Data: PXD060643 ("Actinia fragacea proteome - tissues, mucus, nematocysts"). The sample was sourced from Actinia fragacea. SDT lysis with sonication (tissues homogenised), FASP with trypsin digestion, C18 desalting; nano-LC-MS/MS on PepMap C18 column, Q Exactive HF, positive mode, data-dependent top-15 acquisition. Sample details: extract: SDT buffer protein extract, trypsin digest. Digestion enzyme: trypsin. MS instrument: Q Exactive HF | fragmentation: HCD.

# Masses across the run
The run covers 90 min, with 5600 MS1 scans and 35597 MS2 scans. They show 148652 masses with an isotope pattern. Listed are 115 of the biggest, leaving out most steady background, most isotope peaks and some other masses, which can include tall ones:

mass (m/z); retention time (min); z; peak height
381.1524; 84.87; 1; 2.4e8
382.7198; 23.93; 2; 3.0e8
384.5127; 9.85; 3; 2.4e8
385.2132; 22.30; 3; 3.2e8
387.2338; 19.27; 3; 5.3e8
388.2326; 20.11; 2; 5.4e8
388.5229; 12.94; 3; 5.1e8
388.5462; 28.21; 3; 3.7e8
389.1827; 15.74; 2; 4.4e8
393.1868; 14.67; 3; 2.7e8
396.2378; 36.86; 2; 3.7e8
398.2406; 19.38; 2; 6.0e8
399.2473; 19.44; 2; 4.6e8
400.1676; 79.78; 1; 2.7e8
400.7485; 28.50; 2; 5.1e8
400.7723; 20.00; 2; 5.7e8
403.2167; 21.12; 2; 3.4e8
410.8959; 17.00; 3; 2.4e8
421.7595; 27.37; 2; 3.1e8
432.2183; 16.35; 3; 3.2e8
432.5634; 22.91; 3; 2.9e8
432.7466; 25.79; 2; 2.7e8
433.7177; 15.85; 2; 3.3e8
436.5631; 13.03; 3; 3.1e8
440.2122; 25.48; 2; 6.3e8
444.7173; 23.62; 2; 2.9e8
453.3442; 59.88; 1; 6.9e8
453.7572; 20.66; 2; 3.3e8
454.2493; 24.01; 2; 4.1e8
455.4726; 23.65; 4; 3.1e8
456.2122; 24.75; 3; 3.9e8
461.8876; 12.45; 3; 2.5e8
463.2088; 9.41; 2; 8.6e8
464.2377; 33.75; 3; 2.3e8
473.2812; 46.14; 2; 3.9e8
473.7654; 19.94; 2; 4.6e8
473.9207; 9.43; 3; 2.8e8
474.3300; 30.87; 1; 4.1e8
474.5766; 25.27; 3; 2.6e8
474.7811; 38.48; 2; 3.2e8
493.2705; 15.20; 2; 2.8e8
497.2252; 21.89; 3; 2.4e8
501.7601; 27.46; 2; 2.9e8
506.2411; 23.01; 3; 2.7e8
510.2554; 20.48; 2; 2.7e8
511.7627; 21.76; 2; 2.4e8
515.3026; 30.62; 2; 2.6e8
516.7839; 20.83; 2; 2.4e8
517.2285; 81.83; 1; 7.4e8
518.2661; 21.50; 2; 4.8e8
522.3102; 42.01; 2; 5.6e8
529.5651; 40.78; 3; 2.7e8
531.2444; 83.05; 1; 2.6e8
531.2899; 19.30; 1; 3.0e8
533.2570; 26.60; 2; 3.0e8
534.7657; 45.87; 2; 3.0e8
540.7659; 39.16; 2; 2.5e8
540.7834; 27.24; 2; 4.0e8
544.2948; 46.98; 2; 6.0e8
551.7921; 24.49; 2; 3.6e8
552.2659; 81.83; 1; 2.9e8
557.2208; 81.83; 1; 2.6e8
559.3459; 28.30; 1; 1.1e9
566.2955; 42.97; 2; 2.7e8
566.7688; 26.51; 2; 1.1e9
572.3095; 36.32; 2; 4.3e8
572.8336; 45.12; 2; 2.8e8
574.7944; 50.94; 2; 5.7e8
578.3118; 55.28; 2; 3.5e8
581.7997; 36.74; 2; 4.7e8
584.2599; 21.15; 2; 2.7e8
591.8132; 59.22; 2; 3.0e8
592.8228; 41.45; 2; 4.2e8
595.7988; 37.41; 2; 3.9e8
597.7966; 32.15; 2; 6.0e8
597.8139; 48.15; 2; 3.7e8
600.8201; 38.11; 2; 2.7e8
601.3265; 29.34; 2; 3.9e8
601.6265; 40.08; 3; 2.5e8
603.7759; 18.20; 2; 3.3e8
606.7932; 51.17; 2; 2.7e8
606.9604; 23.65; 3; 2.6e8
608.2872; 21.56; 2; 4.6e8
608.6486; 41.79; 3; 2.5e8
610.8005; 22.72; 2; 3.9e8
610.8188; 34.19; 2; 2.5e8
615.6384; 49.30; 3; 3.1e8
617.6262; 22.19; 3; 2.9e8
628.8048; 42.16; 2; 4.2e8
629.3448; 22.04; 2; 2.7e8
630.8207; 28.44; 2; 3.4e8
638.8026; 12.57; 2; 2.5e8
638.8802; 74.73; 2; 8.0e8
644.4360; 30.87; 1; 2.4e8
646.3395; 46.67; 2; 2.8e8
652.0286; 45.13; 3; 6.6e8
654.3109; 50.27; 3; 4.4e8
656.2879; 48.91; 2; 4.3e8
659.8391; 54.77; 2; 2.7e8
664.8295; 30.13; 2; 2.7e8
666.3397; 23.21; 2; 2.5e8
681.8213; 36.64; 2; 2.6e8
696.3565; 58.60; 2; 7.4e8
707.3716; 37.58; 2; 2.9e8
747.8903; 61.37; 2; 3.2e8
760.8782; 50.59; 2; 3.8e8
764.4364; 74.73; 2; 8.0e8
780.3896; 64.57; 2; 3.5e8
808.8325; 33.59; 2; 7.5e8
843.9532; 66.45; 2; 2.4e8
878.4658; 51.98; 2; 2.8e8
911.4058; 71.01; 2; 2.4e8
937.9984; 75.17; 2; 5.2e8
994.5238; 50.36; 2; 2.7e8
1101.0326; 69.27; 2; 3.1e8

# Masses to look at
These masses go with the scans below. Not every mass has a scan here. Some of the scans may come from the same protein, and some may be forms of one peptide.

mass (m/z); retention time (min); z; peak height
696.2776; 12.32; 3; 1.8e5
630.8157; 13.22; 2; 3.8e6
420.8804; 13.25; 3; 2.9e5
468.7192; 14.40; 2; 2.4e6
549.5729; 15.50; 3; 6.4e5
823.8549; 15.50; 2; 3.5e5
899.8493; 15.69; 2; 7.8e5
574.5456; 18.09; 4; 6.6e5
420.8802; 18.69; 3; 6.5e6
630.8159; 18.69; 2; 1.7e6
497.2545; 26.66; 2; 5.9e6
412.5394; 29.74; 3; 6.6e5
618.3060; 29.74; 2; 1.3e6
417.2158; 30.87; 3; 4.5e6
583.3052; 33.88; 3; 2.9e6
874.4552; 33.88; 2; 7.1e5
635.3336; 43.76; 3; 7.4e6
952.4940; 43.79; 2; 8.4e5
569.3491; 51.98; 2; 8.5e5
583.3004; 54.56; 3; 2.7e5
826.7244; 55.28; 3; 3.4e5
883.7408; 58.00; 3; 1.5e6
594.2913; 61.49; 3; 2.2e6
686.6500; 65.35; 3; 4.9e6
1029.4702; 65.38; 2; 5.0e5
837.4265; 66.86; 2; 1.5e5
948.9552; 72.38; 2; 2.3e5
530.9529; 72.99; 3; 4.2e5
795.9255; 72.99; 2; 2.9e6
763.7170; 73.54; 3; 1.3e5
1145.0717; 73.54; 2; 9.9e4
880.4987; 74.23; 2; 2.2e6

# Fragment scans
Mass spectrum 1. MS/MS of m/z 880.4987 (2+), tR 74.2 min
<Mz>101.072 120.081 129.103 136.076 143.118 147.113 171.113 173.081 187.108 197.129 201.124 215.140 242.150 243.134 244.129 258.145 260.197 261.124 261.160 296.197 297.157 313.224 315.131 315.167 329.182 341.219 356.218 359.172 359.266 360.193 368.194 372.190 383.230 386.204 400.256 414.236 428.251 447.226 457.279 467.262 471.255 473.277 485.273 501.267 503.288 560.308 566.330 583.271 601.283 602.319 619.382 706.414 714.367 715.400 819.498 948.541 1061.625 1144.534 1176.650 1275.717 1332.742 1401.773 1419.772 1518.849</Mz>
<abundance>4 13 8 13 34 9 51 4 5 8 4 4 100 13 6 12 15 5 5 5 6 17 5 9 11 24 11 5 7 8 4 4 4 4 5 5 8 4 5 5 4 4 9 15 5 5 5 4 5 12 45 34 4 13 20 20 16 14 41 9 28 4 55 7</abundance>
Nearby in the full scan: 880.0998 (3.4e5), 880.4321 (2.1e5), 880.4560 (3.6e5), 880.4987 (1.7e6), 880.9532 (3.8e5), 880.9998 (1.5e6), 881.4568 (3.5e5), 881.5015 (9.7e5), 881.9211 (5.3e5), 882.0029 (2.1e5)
Rank 1: unassigned

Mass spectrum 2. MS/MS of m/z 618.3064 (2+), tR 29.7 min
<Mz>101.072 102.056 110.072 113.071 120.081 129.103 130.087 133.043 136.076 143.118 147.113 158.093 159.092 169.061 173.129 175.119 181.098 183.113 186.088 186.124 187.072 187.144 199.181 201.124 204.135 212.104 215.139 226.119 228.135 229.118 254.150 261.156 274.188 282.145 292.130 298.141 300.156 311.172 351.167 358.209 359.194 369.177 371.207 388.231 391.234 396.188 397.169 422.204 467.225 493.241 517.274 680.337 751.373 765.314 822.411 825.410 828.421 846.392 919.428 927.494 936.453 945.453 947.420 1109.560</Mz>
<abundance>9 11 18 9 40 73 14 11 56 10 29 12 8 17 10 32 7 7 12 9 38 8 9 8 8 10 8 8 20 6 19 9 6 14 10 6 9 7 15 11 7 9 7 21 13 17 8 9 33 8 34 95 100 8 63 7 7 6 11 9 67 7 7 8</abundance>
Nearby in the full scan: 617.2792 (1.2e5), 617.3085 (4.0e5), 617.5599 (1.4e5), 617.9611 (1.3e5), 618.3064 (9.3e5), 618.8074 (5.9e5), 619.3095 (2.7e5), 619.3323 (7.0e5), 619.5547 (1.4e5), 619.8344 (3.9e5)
Rank 1: EGLNAAYENVR (prob. 99%)
What each peak is: y(1) 175.119 | y(2) 274.188 | y(3) 388.231 | y(4) 517.274 | y(5) 680.337 | y(6) 751.373 | y(7) 822.411 | y(8) 936.453 | b(2) 187.072 | b(3) 300.156 | y(1)-NH3 158.093 | y(3)-NH3 371.207 | y(8)-NH3 919.428 | b(2)-H2O 169.061 | b(3)-H2O 282.145 | b(4)-H2O 396.188 | b(4)-NH3 397.169 | b(5)-H2O 467.225 | a(1) 102.056 | int NA 186.088 | int LN 228.135 | imm(Y) 136.076

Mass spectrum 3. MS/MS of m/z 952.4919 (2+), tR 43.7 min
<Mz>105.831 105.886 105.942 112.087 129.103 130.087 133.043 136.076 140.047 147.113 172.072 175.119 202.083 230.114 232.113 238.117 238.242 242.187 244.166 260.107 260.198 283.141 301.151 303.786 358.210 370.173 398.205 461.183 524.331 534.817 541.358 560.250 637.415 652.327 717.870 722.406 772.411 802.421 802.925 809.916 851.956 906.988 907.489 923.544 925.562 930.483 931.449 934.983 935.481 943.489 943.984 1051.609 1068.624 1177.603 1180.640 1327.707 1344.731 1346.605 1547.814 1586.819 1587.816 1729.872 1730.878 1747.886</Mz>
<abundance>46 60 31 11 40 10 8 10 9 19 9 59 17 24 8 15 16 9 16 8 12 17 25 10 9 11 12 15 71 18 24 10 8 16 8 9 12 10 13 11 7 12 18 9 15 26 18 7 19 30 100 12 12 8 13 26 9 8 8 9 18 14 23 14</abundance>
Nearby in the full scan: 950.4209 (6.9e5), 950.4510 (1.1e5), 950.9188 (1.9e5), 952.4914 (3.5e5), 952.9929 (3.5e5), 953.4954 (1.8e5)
Rank 1: NSVC(+57.02)VFEQNTAIPLRR (prob. 90%)
What each peak is: y(1) 175.119 | y(4) 541.358 | y(9) 1068.624 | y(9)^2 534.817 | y(11) 1344.731 | y(12)^2 722.406 | y(13)^2 802.421 | y(14)^2 851.956 | b(2) 202.083 | b(3) 301.151 | b(4) 461.183 | b(5) 560.250 | b(15) 1729.872 | y(4)-NH3 524.331 | y(5)-NH3 637.415 | y(8)-NH3 923.544 | y(9)-NH3 1051.609 | y(10)-NH3 1180.640 | y(11)-NH3 1327.707 | y(13)-NH3 1586.819 | b(3)-H2O 283.141 | b(12)-NH3 1346.605 | precursor-H2O^2 943.489 | precursor-NH3^2 943.984 | int VC(+57.02)-CO 232.113 | int VC(+57.02) 260.107 | imm(R-NH3) 112.087 | imm(C(cam)) 133.043 | y(13)^2+i 802.925 | b(15)+i 1730.878

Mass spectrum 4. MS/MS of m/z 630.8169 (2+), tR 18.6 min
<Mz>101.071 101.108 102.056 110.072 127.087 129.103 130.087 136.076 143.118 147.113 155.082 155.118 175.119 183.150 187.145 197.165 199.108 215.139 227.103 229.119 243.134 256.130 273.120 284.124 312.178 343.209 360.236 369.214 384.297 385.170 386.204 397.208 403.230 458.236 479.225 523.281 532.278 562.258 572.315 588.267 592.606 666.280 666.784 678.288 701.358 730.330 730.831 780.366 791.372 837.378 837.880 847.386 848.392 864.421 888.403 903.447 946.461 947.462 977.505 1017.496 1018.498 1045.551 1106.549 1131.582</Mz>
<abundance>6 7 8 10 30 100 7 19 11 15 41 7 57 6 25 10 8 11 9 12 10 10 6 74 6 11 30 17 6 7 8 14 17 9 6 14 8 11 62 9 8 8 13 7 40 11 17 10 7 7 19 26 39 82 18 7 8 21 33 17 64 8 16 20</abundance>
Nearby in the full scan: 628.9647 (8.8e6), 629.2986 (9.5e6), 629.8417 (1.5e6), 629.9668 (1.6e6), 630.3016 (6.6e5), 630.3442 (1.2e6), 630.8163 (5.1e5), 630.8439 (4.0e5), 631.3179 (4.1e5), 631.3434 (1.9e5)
Rank 1: GPELYEPDGKR (prob. 99%)
What each peak is: y(1) 175.119 | y(3) 360.236 | y(5) 572.315 | y(6) 701.358 | y(7) 864.421 | y(8) 977.505 | y(9) 1106.549 | b(2) 155.082 | b(3) 284.124 | b(4) 397.208 | y(3)-NH3 343.209 | y(4)-NH3 458.236 | a(2) 127.087 | a(3) 256.130 | a(4) 369.214 | int PE-CO 199.108 | int EL-CO 215.139 | int PE 227.103 | int EL 243.134 | imm(K) 101.108 | imm(E) 102.056 | imm(Y) 136.076

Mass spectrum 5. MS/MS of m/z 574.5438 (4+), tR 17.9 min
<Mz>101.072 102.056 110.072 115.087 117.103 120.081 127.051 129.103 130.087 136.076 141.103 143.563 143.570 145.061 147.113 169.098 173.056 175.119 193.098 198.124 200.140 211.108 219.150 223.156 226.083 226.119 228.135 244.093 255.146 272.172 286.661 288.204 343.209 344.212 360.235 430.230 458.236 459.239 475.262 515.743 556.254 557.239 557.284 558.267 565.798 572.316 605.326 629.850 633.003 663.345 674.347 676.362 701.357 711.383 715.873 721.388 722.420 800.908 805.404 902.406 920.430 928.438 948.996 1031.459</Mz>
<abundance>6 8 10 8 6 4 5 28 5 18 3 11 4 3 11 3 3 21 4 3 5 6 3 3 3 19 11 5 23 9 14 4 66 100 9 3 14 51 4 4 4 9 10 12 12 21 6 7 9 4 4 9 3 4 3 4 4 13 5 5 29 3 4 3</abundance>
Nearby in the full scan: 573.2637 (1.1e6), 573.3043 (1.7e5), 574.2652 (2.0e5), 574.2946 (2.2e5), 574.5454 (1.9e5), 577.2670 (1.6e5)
Rank 1: GDPQPAKPSRGPELYEPDGKR selected as M+1 (prob. 90%)
What each peak is: y(1) 175.119 | y(3) 360.235 | y(4) 475.262 | y(5) 572.316 | y(5)^2 286.661 | y(6) 701.357 | y(14)^2 800.908 | y(17)^2 948.996 | y(17)^3 633.003 | b(2) 173.056 | b(14)^2 715.873 | y(3)-NH3 343.209 | y(4)-NH3 458.236 | a(2) 145.061 | imm(Q) 101.072 | imm(E) 102.056 | imm(Y) 136.076

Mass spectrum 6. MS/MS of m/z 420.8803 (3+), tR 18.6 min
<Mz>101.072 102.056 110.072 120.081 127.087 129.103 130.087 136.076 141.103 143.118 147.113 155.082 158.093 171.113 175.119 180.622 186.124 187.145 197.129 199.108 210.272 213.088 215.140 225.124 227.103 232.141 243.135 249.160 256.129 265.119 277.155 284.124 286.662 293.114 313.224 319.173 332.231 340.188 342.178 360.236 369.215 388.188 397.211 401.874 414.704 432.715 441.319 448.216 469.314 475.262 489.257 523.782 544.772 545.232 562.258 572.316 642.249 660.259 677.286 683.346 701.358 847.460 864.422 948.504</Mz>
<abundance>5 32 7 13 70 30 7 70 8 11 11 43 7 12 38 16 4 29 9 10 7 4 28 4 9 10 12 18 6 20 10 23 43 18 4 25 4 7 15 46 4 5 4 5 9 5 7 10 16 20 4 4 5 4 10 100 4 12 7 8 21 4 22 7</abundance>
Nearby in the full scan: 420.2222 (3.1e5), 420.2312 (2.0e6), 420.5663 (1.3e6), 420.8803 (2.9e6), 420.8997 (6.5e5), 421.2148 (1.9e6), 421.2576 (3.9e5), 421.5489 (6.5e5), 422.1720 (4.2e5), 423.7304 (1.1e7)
The same neutral mass as scan 4, at another charge and at about the same time. The peaks in common include scan 4's b(2), b(3), b(4), y(1), y(3), y(5), y(6) and y(7).
Rank 1: GPELYEPDGKR (prob. 99%)
What each peak is: y(1) 175.119 | y(3) 360.236 | y(3)^2 180.622 | y(4) 475.262 | y(5) 572.316 | y(5)^2 286.662 | y(6) 701.358 | y(7) 864.422 | y(7)^2 432.715 | y(8)^2 489.257 | y(10)^3 401.874 | b(2) 155.082 | b(3) 284.124 | b(4) 397.211 | y(1)-NH3 158.093 | y(6)-H2O 683.346 | y(6)-H2O^2 342.178 | y(9)-H2O^2 544.772 | a(2) 127.087 | a(3) 256.129 | a(4) 369.215 | int GK 186.124 | int PE-CO 199.108 | int PD 213.088 | int EL-CO 215.140 | int EL-H2O 225.124 | int PE 227.103 | int EL 243.135 | int LY-CO 249.160 | int YE-CO 265.119 | int LY 277.155 | int YE 293.114 | int PEL 340.188 | imm(E) 102.056 | imm(Y) 136.076

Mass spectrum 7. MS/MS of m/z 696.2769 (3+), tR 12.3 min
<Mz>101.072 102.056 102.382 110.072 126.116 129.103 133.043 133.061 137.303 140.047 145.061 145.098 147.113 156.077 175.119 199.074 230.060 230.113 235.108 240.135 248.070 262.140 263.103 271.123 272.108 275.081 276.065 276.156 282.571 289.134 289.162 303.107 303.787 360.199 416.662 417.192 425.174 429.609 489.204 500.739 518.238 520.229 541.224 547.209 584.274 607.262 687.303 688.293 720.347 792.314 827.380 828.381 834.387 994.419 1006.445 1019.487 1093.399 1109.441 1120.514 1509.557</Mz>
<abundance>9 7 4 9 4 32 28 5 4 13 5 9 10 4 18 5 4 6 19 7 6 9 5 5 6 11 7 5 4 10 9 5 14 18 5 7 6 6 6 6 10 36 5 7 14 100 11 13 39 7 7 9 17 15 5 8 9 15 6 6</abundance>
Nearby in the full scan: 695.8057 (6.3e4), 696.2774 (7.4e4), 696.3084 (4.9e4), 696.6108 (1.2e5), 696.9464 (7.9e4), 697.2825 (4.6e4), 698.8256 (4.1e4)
Rank 1: C(+57.02)KQTC(+57.02)NGEDC(+57.02)NLSC(+57.02)ANR (prob. 99%)
What each peak is: y(1) 175.119 | y(2) 289.162 | y(3) 360.199 | y(4) 520.229 | y(5) 607.262 | y(6) 720.347 | y(7) 834.387 | y(8) 994.419 | y(9) 1109.441 | b(2) 289.134 | b(3) 417.192 | b(4) 518.238 | b(6) 792.314 | b(7)^2 425.174 | b(9) 1093.399 | b(9)^2 547.209 | y(8)-NH3^2 489.204 | b(2)-H2O 271.123 | b(2)-NH3 272.108 | b(7)-NH3^2 416.662 | a(1) 133.043 | int SC(+57.02)-H2O 230.060 | int QT 230.113 | int SC(+57.02) 248.070 | int C(+57.02)N 275.081 | int DC(+57.02) 276.065 | imm(Q) 101.072 | imm(E) 102.056

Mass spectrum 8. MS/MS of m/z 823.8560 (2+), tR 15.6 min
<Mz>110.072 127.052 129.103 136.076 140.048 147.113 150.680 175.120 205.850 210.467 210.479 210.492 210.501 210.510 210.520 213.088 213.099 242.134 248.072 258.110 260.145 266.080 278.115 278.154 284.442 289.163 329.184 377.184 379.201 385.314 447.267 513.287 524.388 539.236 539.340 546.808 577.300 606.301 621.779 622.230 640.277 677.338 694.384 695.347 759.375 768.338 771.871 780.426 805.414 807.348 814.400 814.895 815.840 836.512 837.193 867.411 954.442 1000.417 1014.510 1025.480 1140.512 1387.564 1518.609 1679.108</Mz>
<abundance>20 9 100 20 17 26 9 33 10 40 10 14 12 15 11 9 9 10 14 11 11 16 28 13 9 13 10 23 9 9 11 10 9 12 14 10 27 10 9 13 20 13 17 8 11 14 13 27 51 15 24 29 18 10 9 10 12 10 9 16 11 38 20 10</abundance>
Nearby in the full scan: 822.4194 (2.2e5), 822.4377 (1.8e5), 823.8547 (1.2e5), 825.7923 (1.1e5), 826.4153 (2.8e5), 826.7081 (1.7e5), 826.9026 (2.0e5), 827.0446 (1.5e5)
Rank 1: KMSC(+57.02)DASVQTC(+57.02)TMK (prob. 99%)
What each peak is: y(1) 147.113 | y(2) 278.154 | y(3) 379.201 | y(4) 539.236 | y(5) 640.277 | y(6) 768.338 | y(7) 867.411 | y(8) 954.442 | y(9) 1025.480 | y(10) 1140.512 | y(12) 1387.564 | y(13) 1518.609 | b(2) 260.145 | b(5) 622.230 | y(1)-H2O 129.103 | b(2)-H2O 242.134 | int VQT 329.184

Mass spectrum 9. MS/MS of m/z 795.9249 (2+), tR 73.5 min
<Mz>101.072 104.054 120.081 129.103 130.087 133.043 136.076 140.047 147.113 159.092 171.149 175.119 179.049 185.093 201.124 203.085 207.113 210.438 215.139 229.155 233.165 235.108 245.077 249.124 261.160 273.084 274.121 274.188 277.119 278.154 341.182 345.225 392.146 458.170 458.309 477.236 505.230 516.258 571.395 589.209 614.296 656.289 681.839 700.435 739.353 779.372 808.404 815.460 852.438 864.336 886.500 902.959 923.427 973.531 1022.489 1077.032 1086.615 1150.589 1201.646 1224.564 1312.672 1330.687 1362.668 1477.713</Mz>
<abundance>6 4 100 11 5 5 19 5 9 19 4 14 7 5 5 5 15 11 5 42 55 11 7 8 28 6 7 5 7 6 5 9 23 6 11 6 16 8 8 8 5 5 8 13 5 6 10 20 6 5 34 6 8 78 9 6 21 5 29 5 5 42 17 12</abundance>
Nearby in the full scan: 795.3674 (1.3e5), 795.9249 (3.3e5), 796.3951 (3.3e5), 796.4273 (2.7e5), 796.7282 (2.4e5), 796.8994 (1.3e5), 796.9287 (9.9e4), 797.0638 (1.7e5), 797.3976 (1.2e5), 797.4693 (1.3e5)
Rank 1: IFEDLSADEILAVR (prob. 99%)
What each peak is: y(1) 175.119 | y(2) 274.188 | y(3) 345.225 | y(4) 458.309 | y(5) 571.395 | y(6) 700.435 | y(7) 815.460 | y(8) 886.500 | y(9) 973.531 | y(10) 1086.615 | y(11) 1201.646 | y(12) 1330.687 | b(2) 261.160 | b(4) 505.230 | y(12)-H2O 1312.672 | a(2) 233.165 | a(4) 477.236 | int LS 201.124 | int ED 245.077 | int FE-CO 249.124 | int FE 277.119 | int FED 392.146 | imm(F) 120.081

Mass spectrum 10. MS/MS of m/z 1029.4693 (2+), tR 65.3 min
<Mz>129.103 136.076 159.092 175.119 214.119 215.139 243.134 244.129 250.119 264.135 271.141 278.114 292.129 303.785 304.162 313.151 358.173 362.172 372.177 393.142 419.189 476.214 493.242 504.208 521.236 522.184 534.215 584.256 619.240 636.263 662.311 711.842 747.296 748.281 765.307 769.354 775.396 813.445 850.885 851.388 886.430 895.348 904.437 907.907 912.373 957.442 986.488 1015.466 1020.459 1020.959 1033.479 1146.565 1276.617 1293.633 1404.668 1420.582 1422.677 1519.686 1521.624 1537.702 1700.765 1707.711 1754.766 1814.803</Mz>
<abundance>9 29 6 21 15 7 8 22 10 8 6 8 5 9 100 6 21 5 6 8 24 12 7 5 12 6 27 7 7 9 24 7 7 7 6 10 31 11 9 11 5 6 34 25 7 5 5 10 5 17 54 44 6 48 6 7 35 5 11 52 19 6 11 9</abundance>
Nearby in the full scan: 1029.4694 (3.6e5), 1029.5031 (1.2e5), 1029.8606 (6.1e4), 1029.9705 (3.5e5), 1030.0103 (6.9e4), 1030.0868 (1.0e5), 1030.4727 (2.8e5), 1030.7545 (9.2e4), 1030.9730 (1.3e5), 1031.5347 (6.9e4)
Rank 1: SGVNYDEFLEELKDDER (prob. 99%)
What each peak is: y(1) 175.119 | y(2) 304.162 | y(3) 419.189 | y(4) 534.215 | y(5) 662.311 | y(6) 775.396 | y(7) 904.437 | y(8) 1033.479 | y(9) 1146.565 | y(10) 1293.633 | y(11) 1422.677 | y(11)^2 711.842 | y(12) 1537.702 | y(12)^2 769.354 | y(13) 1700.765 | y(13)^2 850.885 | y(14) 1814.803 | y(14)^2 907.907 | y(15)^2 957.442 | b(3) 244.129 | b(4) 358.173 | b(5) 521.236 | b(6) 636.263 | b(7) 765.307 | b(8) 912.373 | b(15) 1754.766 | y(7)-H2O 886.430 | y(8)-H2O 1015.466 | y(10)-NH3 1276.617 | y(11)-H2O 1404.668 | y(12)-H2O 1519.686 | b(5)-NH3 504.208 | b(6)-NH3 619.240 | b(7)-H2O 747.296 | b(7)-NH3 748.281 | b(8)-NH3 895.348 | a(5) 493.242 | precursor-H2O^2 1020.459 | precursor-NH3^2 1020.959 | int VN 214.119 | int LE-CO 215.139 | int LE 243.134 | int NY-CO 250.119 | int GVN 271.141 | int NY 278.114 | int LEE 372.177 | int NYD 393.142 | int NYDE 522.184 | imm(Y) 136.076 | y(13)^2+i 851.388

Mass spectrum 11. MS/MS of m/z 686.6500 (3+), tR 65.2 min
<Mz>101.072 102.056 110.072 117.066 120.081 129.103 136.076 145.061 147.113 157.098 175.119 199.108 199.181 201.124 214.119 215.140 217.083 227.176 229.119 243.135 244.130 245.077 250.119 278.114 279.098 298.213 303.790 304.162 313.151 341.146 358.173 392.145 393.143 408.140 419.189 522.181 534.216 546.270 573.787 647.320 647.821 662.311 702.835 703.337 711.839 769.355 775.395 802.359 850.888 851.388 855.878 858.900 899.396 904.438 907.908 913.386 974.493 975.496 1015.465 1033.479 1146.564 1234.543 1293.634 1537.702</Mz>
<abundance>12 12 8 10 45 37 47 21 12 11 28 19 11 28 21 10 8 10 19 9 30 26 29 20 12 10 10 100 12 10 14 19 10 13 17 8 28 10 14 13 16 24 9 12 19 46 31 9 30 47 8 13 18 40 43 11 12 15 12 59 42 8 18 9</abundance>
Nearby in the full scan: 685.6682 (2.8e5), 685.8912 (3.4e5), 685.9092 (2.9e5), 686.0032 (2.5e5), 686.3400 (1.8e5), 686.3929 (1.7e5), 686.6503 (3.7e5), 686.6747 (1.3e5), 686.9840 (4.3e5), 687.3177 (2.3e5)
The same neutral mass as scan 10, at another charge and at about the same time. Recurring here: that scan's y(8), y(9), y(10), y(11)^2, y(12), y(12)^2, y(13)^2 and y(14)^2.
Rank 1: SGVNYDEFLEELKDDER (prob. 99%)
What each peak is: y(1) 175.119 | y(2) 304.162 | y(3) 419.189 | y(4) 534.216 | y(5) 662.311 | y(6) 775.395 | y(7) 904.438 | y(8) 1033.479 | y(9) 1146.564 | y(9)^2 573.787 | y(10) 1293.634 | y(10)^2 647.320 | y(11)^2 711.839 | y(12) 1537.702 | y(12)^2 769.355 | y(13)^2 850.888 | y(14)^2 907.908 | b(2) 145.061 | b(3) 244.130 | b(4) 358.173 | y(8)-H2O 1015.465 | y(11)-H2O^2 702.835 | y(14)-NH3^2 899.396 | b(4)-NH3 341.146 | a(2) 117.066 | int GV-CO 129.103 | int GV 157.098 | int VN 214.119 | int LE-CO 215.140 | int DE-CO 217.083 | int LE 243.135 | int DE 245.077 | int NY-CO 250.119 | int NY 278.114 | int YD 279.098 | int DEF 392.145 | int NYD 393.143 | int YDE 408.140 | int NYDE 522.181 | imm(E) 102.056 | imm(F) 120.081 | imm(Y) 136.076 | y(10)^2+i 647.821 | y(11)-H2O^2+i 703.337 | y(13)^2+i 851.388

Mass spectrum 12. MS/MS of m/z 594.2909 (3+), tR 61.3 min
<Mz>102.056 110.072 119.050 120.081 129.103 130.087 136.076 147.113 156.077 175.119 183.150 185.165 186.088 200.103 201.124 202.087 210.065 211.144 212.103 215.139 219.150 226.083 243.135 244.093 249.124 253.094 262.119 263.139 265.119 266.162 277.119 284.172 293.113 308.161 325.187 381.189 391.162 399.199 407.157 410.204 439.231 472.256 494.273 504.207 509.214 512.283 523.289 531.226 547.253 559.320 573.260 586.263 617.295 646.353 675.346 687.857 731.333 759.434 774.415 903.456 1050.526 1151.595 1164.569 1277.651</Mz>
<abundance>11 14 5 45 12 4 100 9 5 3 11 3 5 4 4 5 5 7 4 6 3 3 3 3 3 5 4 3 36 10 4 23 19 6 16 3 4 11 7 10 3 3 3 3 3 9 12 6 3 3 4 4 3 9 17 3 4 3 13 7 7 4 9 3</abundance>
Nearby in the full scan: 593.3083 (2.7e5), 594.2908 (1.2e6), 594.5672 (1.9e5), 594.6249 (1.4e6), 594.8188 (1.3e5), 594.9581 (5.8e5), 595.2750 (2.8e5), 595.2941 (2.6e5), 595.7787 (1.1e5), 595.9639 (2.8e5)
Rank 1: YENPLNFEVYIN(+0.98)HK (prob. 99%)
What each peak is: y(1) 147.113 | y(2) 284.172 | y(3) 399.199 | y(3)^2 200.103 | y(4) 512.283 | y(5) 675.346 | y(6) 774.415 | y(7) 903.456 | y(8) 1050.526 | y(9) 1164.569 | y(10) 1277.651 | y(11)^2 687.857 | b(2) 293.113 | b(3) 407.157 | b(4) 504.207 | b(5) 617.295 | b(6) 731.333 | y(1)-H2O 129.103 | y(1)-NH3 130.087 | y(2)-H2O 266.162 | y(3)-H2O 381.189 | y(4)-H2O 494.273 | a(2) 265.119 | int PL-CO 183.150 | int PL 211.144 | int NP 212.103 | int EN-H2O 226.083 | int EN 244.093 | int FE-CO 249.124 | int N(+0.98)H 253.094 | int NF 262.119 | int VY 263.139 | int FE 277.119 | int NPL 325.187 | int NFE 391.162 | int NPLN 439.231 | int PLNF 472.256 | imm(E) 102.056 | imm(H) 110.072 | imm(F) 120.081 | imm(Y) 136.076

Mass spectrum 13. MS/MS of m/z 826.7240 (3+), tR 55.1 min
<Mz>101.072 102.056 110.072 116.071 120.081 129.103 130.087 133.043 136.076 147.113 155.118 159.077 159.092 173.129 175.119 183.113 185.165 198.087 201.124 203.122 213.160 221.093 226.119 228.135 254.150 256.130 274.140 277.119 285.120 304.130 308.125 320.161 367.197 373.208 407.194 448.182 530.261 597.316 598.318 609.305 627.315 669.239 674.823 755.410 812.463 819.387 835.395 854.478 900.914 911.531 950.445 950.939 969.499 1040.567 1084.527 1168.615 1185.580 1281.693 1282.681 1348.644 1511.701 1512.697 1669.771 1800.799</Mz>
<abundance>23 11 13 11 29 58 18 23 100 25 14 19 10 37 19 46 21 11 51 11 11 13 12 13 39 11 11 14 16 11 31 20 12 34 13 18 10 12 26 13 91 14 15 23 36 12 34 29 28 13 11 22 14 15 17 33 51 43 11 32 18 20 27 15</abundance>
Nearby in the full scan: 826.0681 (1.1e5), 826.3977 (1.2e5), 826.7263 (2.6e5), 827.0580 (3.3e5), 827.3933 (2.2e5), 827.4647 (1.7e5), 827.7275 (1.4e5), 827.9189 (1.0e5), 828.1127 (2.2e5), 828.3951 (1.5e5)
Rank 1: LSASGYVMGTYYTDDVKPYGYK (prob. 99%)
What each peak is: y(1) 147.113 | y(3) 367.197 | y(4) 530.261 | y(5) 627.315 | y(6) 755.410 | y(7) 854.478 | y(8) 969.499 | y(9) 1084.527 | y(10) 1185.580 | y(11) 1348.644 | y(11)^2 674.823 | y(12) 1511.701 | y(14) 1669.771 | y(14)^2 835.395 | y(15) 1800.799 | y(15)^2 900.914 | y(16)^2 950.445 | b(2) 201.124 | y(1)-H2O 129.103 | y(1)-NH3 130.087 | b(2)-H2O 183.113 | b(3)-H2O 254.150 | a(2) 173.129 | int SA 159.077 | int GY 221.093 | int SGY 308.125 | int GYV 320.161 | int SGYV 407.194 | imm(Y) 136.076 | y(16)^2+i 950.939 | y(12)+i 1512.697

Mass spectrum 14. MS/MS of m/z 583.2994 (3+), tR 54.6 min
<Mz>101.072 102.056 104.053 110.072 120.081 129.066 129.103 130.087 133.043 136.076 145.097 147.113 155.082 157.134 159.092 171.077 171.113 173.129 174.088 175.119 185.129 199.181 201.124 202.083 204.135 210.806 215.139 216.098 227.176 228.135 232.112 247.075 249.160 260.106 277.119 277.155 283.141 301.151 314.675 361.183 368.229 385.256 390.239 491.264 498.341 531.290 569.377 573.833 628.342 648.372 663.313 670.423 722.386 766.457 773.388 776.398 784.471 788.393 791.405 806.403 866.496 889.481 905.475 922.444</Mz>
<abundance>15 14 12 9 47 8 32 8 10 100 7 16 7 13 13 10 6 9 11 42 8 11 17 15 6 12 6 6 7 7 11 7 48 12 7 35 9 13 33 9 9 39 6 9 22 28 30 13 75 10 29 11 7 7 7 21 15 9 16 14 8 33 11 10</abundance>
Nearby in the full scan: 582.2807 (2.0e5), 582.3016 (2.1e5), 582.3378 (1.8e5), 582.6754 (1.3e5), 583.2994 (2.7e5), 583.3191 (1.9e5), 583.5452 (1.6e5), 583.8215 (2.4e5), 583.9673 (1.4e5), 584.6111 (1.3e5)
Against scan 3, the neutral mass is about 156.09 Da lighter. The peaks in common include scan 3's b(2), b(3) and y(1). Moved by the same mass: that scan's y(4) to 385.256 (y(3) here).
Rank 1: NSVC(+57.02)VFEQNTAIPLR (prob. 99%)
What each peak is: y(1) 175.119 | y(3) 385.256 | y(4) 498.341 | y(5) 569.377 | y(6) 670.423 | y(7) 784.471 | b(2) 202.083 | b(3) 301.151 | y(3)-NH3 368.229 | y(7)-H2O 766.457 | b(3)-H2O 283.141 | a(2) 174.088 | imm(Q) 101.072 | imm(E) 102.056 | imm(F) 120.081 | imm(C(cam)) 133.043

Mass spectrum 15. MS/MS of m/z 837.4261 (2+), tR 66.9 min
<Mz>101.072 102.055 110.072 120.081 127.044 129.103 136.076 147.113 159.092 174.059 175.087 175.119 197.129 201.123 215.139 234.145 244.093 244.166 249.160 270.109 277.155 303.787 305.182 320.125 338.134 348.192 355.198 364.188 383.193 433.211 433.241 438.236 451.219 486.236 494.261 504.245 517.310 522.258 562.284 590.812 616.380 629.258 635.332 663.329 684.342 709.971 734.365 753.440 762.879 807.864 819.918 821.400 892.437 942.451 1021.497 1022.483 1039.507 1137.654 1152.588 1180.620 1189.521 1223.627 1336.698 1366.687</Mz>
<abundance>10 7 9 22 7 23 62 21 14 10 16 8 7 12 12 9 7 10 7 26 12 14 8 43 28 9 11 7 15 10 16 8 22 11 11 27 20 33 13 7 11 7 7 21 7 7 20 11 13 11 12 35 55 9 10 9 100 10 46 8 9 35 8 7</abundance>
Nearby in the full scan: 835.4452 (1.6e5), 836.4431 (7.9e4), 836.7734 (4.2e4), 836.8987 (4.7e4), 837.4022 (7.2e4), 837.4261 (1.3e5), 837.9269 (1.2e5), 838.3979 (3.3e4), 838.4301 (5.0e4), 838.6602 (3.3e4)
Rank 1: SSYLAIFASATEQASK (prob. 99%)
What each peak is: y(1) 147.113 | y(2) 234.145 | y(3) 305.182 | y(4) 433.241 | y(5) 562.284 | y(6) 663.329 | y(7) 734.365 | y(8) 821.400 | y(9) 892.437 | y(10) 1039.507 | y(11) 1152.588 | y(12) 1223.627 | b(3) 338.134 | b(4) 451.219 | b(5) 522.258 | y(1)-H2O 129.103 | y(10)-H2O 1021.497 | y(10)-NH3 1022.483 | b(3)-H2O 320.125 | b(4)-H2O 433.211 | b(5)-H2O 504.245 | a(5) 494.261 | int YL-CO 249.160 | int YL 277.155 | int YLA 348.192 | int SYL 364.188 | imm(Q) 101.072 | imm(E) 102.055 | imm(F) 120.081 | imm(Y) 136.076

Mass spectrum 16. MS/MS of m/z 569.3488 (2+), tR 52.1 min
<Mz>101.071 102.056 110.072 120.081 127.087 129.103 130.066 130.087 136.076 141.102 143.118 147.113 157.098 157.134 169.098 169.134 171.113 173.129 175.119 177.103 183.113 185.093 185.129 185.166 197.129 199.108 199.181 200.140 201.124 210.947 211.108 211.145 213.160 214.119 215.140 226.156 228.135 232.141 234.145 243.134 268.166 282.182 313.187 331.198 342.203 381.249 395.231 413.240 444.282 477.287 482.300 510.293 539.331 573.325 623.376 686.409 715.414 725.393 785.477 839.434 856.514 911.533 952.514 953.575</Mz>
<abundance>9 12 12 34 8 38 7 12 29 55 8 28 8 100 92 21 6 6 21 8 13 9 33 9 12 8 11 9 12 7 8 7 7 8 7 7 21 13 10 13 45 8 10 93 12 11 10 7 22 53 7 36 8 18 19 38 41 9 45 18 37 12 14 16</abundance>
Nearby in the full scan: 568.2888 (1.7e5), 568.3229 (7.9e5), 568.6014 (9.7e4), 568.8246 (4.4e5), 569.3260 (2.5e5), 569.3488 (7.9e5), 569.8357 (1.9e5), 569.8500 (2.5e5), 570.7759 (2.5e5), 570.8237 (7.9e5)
Rank 1: AIPAVLEIPSK (prob. 99%)
What each peak is: y(1) 147.113 | y(2) 234.145 | y(3) 331.198 | y(4) 444.282 | y(5) 573.325 | y(6) 686.409 | y(7) 785.477 | y(8) 856.514 | y(9) 953.575 | y(9)^2 477.287 | b(2) 185.129 | b(3) 282.182 | y(1)-H2O 129.103 | y(1)-NH3 130.087 | y(3)-H2O 313.187 | a(2) 157.134 | int PAV 268.166 | int VLE 342.203 | int IPAV 381.249 | int AVLE 413.240 | int PAVLE 510.293 | int PAVLEI 623.376 | imm(E) 102.056

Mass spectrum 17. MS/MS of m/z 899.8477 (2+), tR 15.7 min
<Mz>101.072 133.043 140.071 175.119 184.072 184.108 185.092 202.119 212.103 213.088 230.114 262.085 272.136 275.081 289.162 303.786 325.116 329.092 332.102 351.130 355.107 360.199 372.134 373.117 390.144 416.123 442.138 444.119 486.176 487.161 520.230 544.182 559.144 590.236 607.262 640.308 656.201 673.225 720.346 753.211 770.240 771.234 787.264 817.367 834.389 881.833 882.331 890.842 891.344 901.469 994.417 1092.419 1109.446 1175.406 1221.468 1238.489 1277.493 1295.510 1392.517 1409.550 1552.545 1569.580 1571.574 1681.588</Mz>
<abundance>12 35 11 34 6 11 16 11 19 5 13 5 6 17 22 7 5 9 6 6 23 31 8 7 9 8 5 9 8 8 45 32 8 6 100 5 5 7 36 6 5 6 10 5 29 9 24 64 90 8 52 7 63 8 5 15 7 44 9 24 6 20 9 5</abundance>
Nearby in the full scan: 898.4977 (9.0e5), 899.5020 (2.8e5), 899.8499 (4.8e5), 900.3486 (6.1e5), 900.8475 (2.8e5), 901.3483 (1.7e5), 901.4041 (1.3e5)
Against scan 7, the neutral mass is about 288.13 Da lighter. Shared peaks include that scan's y(2), y(3), y(4), y(5), y(6), y(7), y(8) and y(9). Moved by the same mass: that scan's b(4) to 230.114 (b(2) here).
Rank 1: QTC(+57.02)NGEDC(+57.02)NLSC(+57.02)ANR (prob. 99%)
What each peak is: y(1) 175.119 | y(2) 289.162 | y(3) 360.199 | y(4) 520.230 | y(5) 607.262 | y(6) 720.346 | y(7) 834.389 | y(8) 994.417 | y(9) 1109.446 | y(10) 1238.489 | y(11) 1295.510 | y(12) 1409.550 | y(13) 1569.580 | b(2) 230.114 | b(3) 390.144 | y(2)-NH3 272.136 | y(5)-NH3 590.236 | y(7)-NH3 817.367 | y(9)-NH3 1092.419 | y(10)-NH3 1221.468 | y(11)-H2O 1277.493 | y(12)-NH3 1392.517 | y(13)-NH3 1552.545 | b(2)-H2O 212.103 | b(2)-NH3 213.088 | b(3)-H2O 372.134 | b(3)-NH3 373.117 | b(4)-H2O 486.176 | b(4)-NH3 487.161 | b(5)-NH3 544.182 | b(6)-NH3 673.225 | b(7)-H2O 787.264 | b(10)-NH3 1175.406 | a(1) 101.072 | a(2) 202.119 | precursor-H2O^2 890.842 | precursor-NH3^2 891.344 | int TC(+57.02) 262.085 | int C(+57.02)N 275.081 | int C(+57.02)NG 332.102 | imm(C(cam)) 133.043

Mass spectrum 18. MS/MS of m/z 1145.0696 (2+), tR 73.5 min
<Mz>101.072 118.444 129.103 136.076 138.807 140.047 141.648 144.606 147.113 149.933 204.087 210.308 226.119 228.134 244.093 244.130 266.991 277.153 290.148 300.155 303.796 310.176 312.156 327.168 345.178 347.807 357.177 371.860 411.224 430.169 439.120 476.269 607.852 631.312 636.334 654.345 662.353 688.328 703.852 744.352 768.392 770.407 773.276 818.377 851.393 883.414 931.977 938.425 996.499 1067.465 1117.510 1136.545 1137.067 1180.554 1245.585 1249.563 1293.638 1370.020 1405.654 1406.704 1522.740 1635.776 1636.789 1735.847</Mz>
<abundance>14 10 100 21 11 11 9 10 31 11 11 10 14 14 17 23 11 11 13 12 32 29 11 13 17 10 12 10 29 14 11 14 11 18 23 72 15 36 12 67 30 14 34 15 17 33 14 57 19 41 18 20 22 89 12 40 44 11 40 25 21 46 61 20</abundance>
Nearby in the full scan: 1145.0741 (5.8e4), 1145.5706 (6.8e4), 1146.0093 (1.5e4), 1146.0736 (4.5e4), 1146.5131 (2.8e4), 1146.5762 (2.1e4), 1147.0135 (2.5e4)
Rank 1: (-17.03)-QVTDKVNDLILESYGGYTYK (prob. 99%)
What each peak is: y(1) 147.113 | y(2) 310.176 | y(3) 411.224 | y(5) 631.312 | y(6) 688.328 | y(7) 851.393 | y(8) 938.425 | y(9) 1067.465 | y(10) 1180.554 | y(11) 1293.638 | y(12) 1406.704 | y(14) 1635.776 | y(16)^2 931.977 | b(3) 312.156 | b(6) 654.345 | b(7) 768.392 | b(8) 883.414 | b(9) 996.499 | y(1)-H2O 129.103 | b(6)-H2O 636.334 | precursor-NH3^2 1136.545 | int DK 244.130 | int TDK-H2O 327.168 | int TDK 345.178 | imm(Q) 101.072 | imm(Y) 136.076 | y(14)+i 1636.789

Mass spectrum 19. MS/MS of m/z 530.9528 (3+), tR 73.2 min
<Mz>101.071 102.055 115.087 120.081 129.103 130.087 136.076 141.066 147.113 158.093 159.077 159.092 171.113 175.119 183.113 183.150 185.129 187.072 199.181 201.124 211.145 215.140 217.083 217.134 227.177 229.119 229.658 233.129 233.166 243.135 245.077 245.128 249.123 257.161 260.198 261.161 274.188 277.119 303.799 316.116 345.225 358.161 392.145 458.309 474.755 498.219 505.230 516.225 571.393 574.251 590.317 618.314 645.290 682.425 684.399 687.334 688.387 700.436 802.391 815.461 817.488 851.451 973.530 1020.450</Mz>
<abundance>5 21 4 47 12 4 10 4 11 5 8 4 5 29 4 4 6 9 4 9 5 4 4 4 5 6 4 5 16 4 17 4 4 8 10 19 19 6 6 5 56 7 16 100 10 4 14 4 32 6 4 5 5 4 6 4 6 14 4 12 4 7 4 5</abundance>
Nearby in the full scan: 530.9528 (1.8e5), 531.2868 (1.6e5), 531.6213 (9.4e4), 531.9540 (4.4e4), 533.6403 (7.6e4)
Same neutral mass as scan 9, in a different charge state and at about the same time. Recurring here: that scan's y(1), y(2), y(3), y(4), y(5), y(6), y(7) and y(9).
Rank 1: IFEDLSADEILAVR (prob. 99%)
What each peak is: y(1) 175.119 | y(2) 274.188 | y(3) 345.225 | y(4) 458.309 | y(4)^2 229.658 | y(5) 571.393 | y(6) 700.436 | y(7) 815.461 | y(9) 973.530 | b(2) 261.161 | b(4) 505.230 | b(5) 618.314 | b(9) 1020.450 | y(1)-NH3 158.093 | y(2)-NH3 257.161 | y(6)-H2O 682.425 | b(6)-H2O 687.334 | a(2) 233.166 | a(5) 590.317 | int SA-H2O 141.066 | int SA 159.077 | int AV 171.113 | int LS-H2O 183.113 | int LA 185.129 | int AD 187.072 | int IL-CO 199.181 | int LS 201.124 | int EI-CO 215.140 | int ED-CO 217.083 | int IL 227.177 | int DL 229.119 | int EI 243.135 | int ED 245.077 | int FE-CO 249.123 | int FE 277.119 | int ADE 316.116 | int EDL 358.161 | int FED 392.145 | imm(E) 102.055 | imm(F) 120.081

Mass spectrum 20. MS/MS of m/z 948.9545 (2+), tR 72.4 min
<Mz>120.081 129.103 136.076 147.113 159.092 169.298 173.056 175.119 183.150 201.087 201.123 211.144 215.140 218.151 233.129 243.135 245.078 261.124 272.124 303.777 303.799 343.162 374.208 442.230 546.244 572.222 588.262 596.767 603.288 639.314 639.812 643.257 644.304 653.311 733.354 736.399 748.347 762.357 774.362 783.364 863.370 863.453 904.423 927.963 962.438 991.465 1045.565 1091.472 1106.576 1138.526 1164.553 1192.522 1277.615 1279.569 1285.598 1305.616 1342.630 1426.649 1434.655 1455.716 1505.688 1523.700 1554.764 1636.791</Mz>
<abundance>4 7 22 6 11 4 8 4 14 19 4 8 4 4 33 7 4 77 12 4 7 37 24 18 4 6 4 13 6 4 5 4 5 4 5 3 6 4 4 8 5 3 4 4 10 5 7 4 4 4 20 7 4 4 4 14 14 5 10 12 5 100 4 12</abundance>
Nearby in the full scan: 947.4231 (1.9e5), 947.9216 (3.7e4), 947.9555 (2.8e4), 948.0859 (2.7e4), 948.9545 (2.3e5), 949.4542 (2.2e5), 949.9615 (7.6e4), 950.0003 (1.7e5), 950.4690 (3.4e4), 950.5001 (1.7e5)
Rank 1: YPIPFDSRPFDETIEA (prob. 90%)
What each peak is: y(10) 1164.553 | y(11) 1279.569 | y(12) 1426.649 | y(13) 1523.700 | y(13)^2 762.357 | y(14) 1636.791 | b(2) 261.124 | b(3) 374.208 | b(6) 733.354 | b(13)^2 783.364 | b(15)^2 904.423 | y(2)-H2O 201.087 | y(13)-H2O 1505.688 | b(13)-H2O^2 774.362 | a(2) 233.129 | int PI-CO 183.150 | int PI 211.144 | int TI 215.140 | int IE 243.135 | int DE 245.078 | int PFDSR 603.288 | imm(F) 120.081 | imm(Y) 136.076

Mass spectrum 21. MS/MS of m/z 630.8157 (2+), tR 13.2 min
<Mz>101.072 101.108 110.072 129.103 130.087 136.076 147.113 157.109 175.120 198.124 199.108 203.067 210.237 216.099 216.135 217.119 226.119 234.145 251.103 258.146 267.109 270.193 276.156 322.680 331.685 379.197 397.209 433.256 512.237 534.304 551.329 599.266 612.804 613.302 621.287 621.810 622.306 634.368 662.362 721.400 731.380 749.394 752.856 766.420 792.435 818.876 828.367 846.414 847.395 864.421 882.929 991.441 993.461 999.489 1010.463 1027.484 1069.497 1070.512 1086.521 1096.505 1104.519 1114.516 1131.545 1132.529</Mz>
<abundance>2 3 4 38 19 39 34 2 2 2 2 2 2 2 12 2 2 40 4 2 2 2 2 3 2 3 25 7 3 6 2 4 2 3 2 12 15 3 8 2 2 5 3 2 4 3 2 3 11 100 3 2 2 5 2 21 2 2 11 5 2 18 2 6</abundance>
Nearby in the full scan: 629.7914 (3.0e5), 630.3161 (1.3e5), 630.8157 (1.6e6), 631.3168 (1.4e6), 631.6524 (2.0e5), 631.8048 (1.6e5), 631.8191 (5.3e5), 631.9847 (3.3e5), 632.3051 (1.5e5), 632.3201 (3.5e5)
Rank 1: RLYTQSDYSK (prob. 99%)
What each peak is: y(1) 147.113 | y(2) 234.145 | y(3) 397.209 | y(4) 512.237 | y(5) 599.266 | y(7) 828.367 | y(8) 991.441 | y(9) 1104.519 | b(2) 270.193 | b(3) 433.256 | b(4) 534.304 | b(5) 662.362 | b(5)^2 331.685 | b(6) 749.394 | b(7) 864.421 | b(8) 1027.484 | b(9) 1114.516 | y(1)-H2O 129.103 | y(1)-NH3 130.087 | y(2)-H2O 216.135 | y(2)-NH3 217.119 | y(3)-H2O 379.197 | b(5)-H2O^2 322.680 | b(6)-H2O 731.380 | b(7)-H2O 846.414 | b(7)-NH3 847.395 | b(8)-NH3 1010.463 | b(9)-H2O 1096.505 | a(5) 634.368 | a(6) 721.400 | a(8) 999.489 | a(9) 1086.521 | precursor-H2O^2 621.810 | precursor-NH3^2 622.306 | int SD 203.067 | int QS 216.099 | int YS 251.103 | imm(Q) 101.072 | imm(K) 101.108 | imm(Y) 136.076

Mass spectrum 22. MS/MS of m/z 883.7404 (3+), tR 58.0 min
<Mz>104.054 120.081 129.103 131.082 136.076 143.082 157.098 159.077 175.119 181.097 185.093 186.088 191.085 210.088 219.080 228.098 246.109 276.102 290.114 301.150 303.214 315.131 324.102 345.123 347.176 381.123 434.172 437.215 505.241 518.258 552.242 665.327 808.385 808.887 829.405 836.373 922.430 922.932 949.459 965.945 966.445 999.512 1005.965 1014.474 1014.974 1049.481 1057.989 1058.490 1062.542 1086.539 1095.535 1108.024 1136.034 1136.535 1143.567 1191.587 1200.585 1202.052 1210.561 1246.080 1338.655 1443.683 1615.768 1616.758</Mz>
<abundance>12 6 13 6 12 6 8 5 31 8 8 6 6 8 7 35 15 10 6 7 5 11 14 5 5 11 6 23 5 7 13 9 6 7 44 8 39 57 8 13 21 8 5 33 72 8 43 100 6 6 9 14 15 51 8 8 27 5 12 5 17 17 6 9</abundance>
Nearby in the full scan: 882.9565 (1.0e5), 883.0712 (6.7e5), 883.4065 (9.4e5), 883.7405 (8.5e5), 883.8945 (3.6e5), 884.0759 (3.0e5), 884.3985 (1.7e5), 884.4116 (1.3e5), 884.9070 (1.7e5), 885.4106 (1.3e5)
Rank 1: ASSMGVSPSPM(+15.99)GGYKDNSTLIDFDR selected as M+1 (prob. 85%) or ASSMGVSPSP(+15.99)MGGYKDNSTLIDFDR selected as M+1 (prob. 15%)
What each peak is (first sequence): y(1) 175.119 | y(3) 437.215 | y(4) 552.242 | y(5) 665.327 | y(16)^2 922.932 | y(17)^2 966.445 | y(18)^2 1014.974 | y(19)^2 1058.490 | y(20)^2 1108.024 | y(21)^2 1136.535 | y(22)^2 1202.052 | b(2) 159.077 | b(3) 246.109 | b(5) 434.172 | y(8)-NH3 949.459 | y(18)-H2O^2 1005.965 | y(19)-H2O^2 1049.481 | b(3)-H2O 228.098 | a(2) 131.082 | int GV-CO 129.103 | int GV 157.098 | int SP 185.093 | int SM-CO 191.085 | int SM 219.080 | int SMG 276.102 | imm(M) 104.054 | imm(F) 120.081 | imm(Y) 136.076

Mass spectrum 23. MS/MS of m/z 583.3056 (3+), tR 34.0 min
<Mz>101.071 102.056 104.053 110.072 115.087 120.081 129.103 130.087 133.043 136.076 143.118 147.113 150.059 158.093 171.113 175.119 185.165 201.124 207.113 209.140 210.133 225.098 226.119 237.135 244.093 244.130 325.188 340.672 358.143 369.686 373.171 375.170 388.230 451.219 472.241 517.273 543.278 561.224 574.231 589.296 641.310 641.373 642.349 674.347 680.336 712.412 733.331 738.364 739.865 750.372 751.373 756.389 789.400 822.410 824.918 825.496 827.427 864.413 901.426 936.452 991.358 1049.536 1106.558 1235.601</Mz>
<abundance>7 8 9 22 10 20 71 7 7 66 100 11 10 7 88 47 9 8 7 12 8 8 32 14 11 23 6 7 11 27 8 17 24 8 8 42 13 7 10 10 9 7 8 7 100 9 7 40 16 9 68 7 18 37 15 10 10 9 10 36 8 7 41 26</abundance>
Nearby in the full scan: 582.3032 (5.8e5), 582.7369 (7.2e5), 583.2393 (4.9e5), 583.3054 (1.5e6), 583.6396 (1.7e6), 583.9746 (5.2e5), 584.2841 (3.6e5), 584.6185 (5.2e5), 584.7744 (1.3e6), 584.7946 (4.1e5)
Against scan 2, this peptide measures about 512.30 Da heavier. Recurring here: that scan's y(1), y(3), y(4), y(5), y(6), y(7) and y(8).
Rank 1: VAVDKEGLNAAYENVR (prob. 99%)
What each peak is: y(1) 175.119 | y(3) 388.230 | y(4) 517.273 | y(5) 680.336 | y(5)^2 340.672 | y(6) 751.373 | y(7) 822.410 | y(8) 936.452 | y(9) 1049.536 | y(10) 1106.558 | y(11) 1235.601 | y(13)^2 739.865 | y(14)^2 789.400 | y(15)^2 824.918 | b(2) 171.113 | b(6) 642.349 | y(1)-NH3 158.093 | a(2) 143.118 | int EN 244.093 | int DK 244.130 | int DKE 373.171 | int VDKE 472.241 | imm(E) 102.056 | imm(Y) 136.076

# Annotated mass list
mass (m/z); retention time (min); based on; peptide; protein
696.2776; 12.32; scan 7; C(+57.02)KQTC(+57.02)NGEDC(+57.02)NLSC(+57.02)ANR; Keratin-associated protein 10-1-like (A0A6P8H111) (or a close relative)
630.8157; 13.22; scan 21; RLYTQSDYSK; Cytochrome c oxidase subunit NDUFA4-like (A0A6P8I9G1)
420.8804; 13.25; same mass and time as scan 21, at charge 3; RLYTQSDYSK; Cytochrome c oxidase subunit NDUFA4-like (A0A6P8I9G1)
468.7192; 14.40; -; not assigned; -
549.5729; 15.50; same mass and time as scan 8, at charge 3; KMSC(+57.02)DASVQTC(+57.02)TMK; Keratin-associated protein 10-1-like (A0A6P8H111) (or a close relative)
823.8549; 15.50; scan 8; KMSC(+57.02)DASVQTC(+57.02)TMK; Keratin-associated protein 10-1-like (A0A6P8H111) (or a close relative)
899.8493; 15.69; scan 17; QTC(+57.02)NGEDC(+57.02)NLSC(+57.02)ANR; Keratin-associated protein 10-1-like (A0A6P8H111) (or a close relative)
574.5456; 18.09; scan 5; GDPQPAKPSRGPELYEPDGKR selected as M+1; Amine oxidase (A0A6P8J5B0)
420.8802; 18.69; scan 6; GPELYEPDGKR; Amine oxidase (A0A6P8J5B0)
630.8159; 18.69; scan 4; GPELYEPDGKR; Amine oxidase (A0A6P8J5B0)
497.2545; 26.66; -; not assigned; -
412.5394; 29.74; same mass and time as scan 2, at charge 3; EGLNAAYENVR; Coactosin-like protein (A0A6P8HC14)
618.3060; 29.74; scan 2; EGLNAAYENVR; Coactosin-like protein (A0A6P8HC14)
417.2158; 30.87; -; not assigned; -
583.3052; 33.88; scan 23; VAVDKEGLNAAYENVR; Coactosin-like protein (A0A6P8HC14)
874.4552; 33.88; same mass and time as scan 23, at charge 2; VAVDKEGLNAAYENVR; Coactosin-like protein (A0A6P8HC14)
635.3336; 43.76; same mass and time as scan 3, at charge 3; NSVC(+57.02)VFEQNTAIPLRR; Amine oxidase (A0A6P8J5B0)
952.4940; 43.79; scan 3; NSVC(+57.02)VFEQNTAIPLRR; Amine oxidase (A0A6P8J5B0)
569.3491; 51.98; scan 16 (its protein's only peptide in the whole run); AIPAVLEIPSK; V-type proton ATPase subunit F-like (A0A6P8IA46) (rests on one peptide)
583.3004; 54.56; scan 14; NSVC(+57.02)VFEQNTAIPLR; Amine oxidase (A0A6P8J5B0)
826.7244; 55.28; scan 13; LSASGYVMGTYYTDDVKPYGYK; Amine oxidase (A0A6P8J5B0)
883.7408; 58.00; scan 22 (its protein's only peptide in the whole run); ASSMGVSPSPM(+15.99)GGYKDNSTLIDFDR selected as M+1 (site uncertain); Syntaxin-7 (A0A6P8HSN2) (rests on one peptide)
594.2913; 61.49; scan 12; YENPLNFEVYIN(+0.98)HK; Amine oxidase (A0A6P8J5B0)
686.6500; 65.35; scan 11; SGVNYDEFLEELKDDER; Coactosin-like protein (A0A6P8HC14)
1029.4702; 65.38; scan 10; SGVNYDEFLEELKDDER; Coactosin-like protein (A0A6P8HC14)
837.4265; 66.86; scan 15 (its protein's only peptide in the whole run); SSYLAIFASATEQASK; Ragulator complex protein LAMTOR3-A-like (A0A6P8ICH2) (rests on one peptide)
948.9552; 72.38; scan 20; YPIPFDSRPFDETIEA; Amine oxidase (A0A6P8J5B0)
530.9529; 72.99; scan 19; IFEDLSADEILAVR; Amine oxidase (A0A6P8J5B0)
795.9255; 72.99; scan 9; IFEDLSADEILAVR; Amine oxidase (A0A6P8J5B0)
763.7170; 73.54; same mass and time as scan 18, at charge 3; (-17.03)-QVTDKVNDLILESYGGYTYK; Amine oxidase (A0A6P8J5B0)
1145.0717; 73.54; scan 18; (-17.03)-QVTDKVNDLILESYGGYTYK; Amine oxidase (A0A6P8J5B0)
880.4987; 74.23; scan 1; not assigned; -

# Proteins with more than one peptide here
- Scans 2, 10, 11 and 23: 3 peptides of Coactosin-like protein (LOC116289870, A0A6P8HC14, Actinia tenebrosa). These scans cover residues 2-17 and 41-57 of its 142 residues.
- Scans 3, 4, 5, 6, 9, 12, 13, 14, 18, 19 and 20: 9 peptides of Amine oxidase (LOC116308551, A0A6P8J5B0, Actinia tenebrosa). These scans cover residues 85-98, 190-205, 214-233, 270-283, 339-359, 464-479 and 529-550 of its 801 residues.
- Scans 7, 8 and 17: 3 peptides of Keratin-associated protein 10-1-like (LOC116286649, A0A6P8H111, Actinia tenebrosa). These scans cover residues 231-247 and 359-372 of its 432 residues.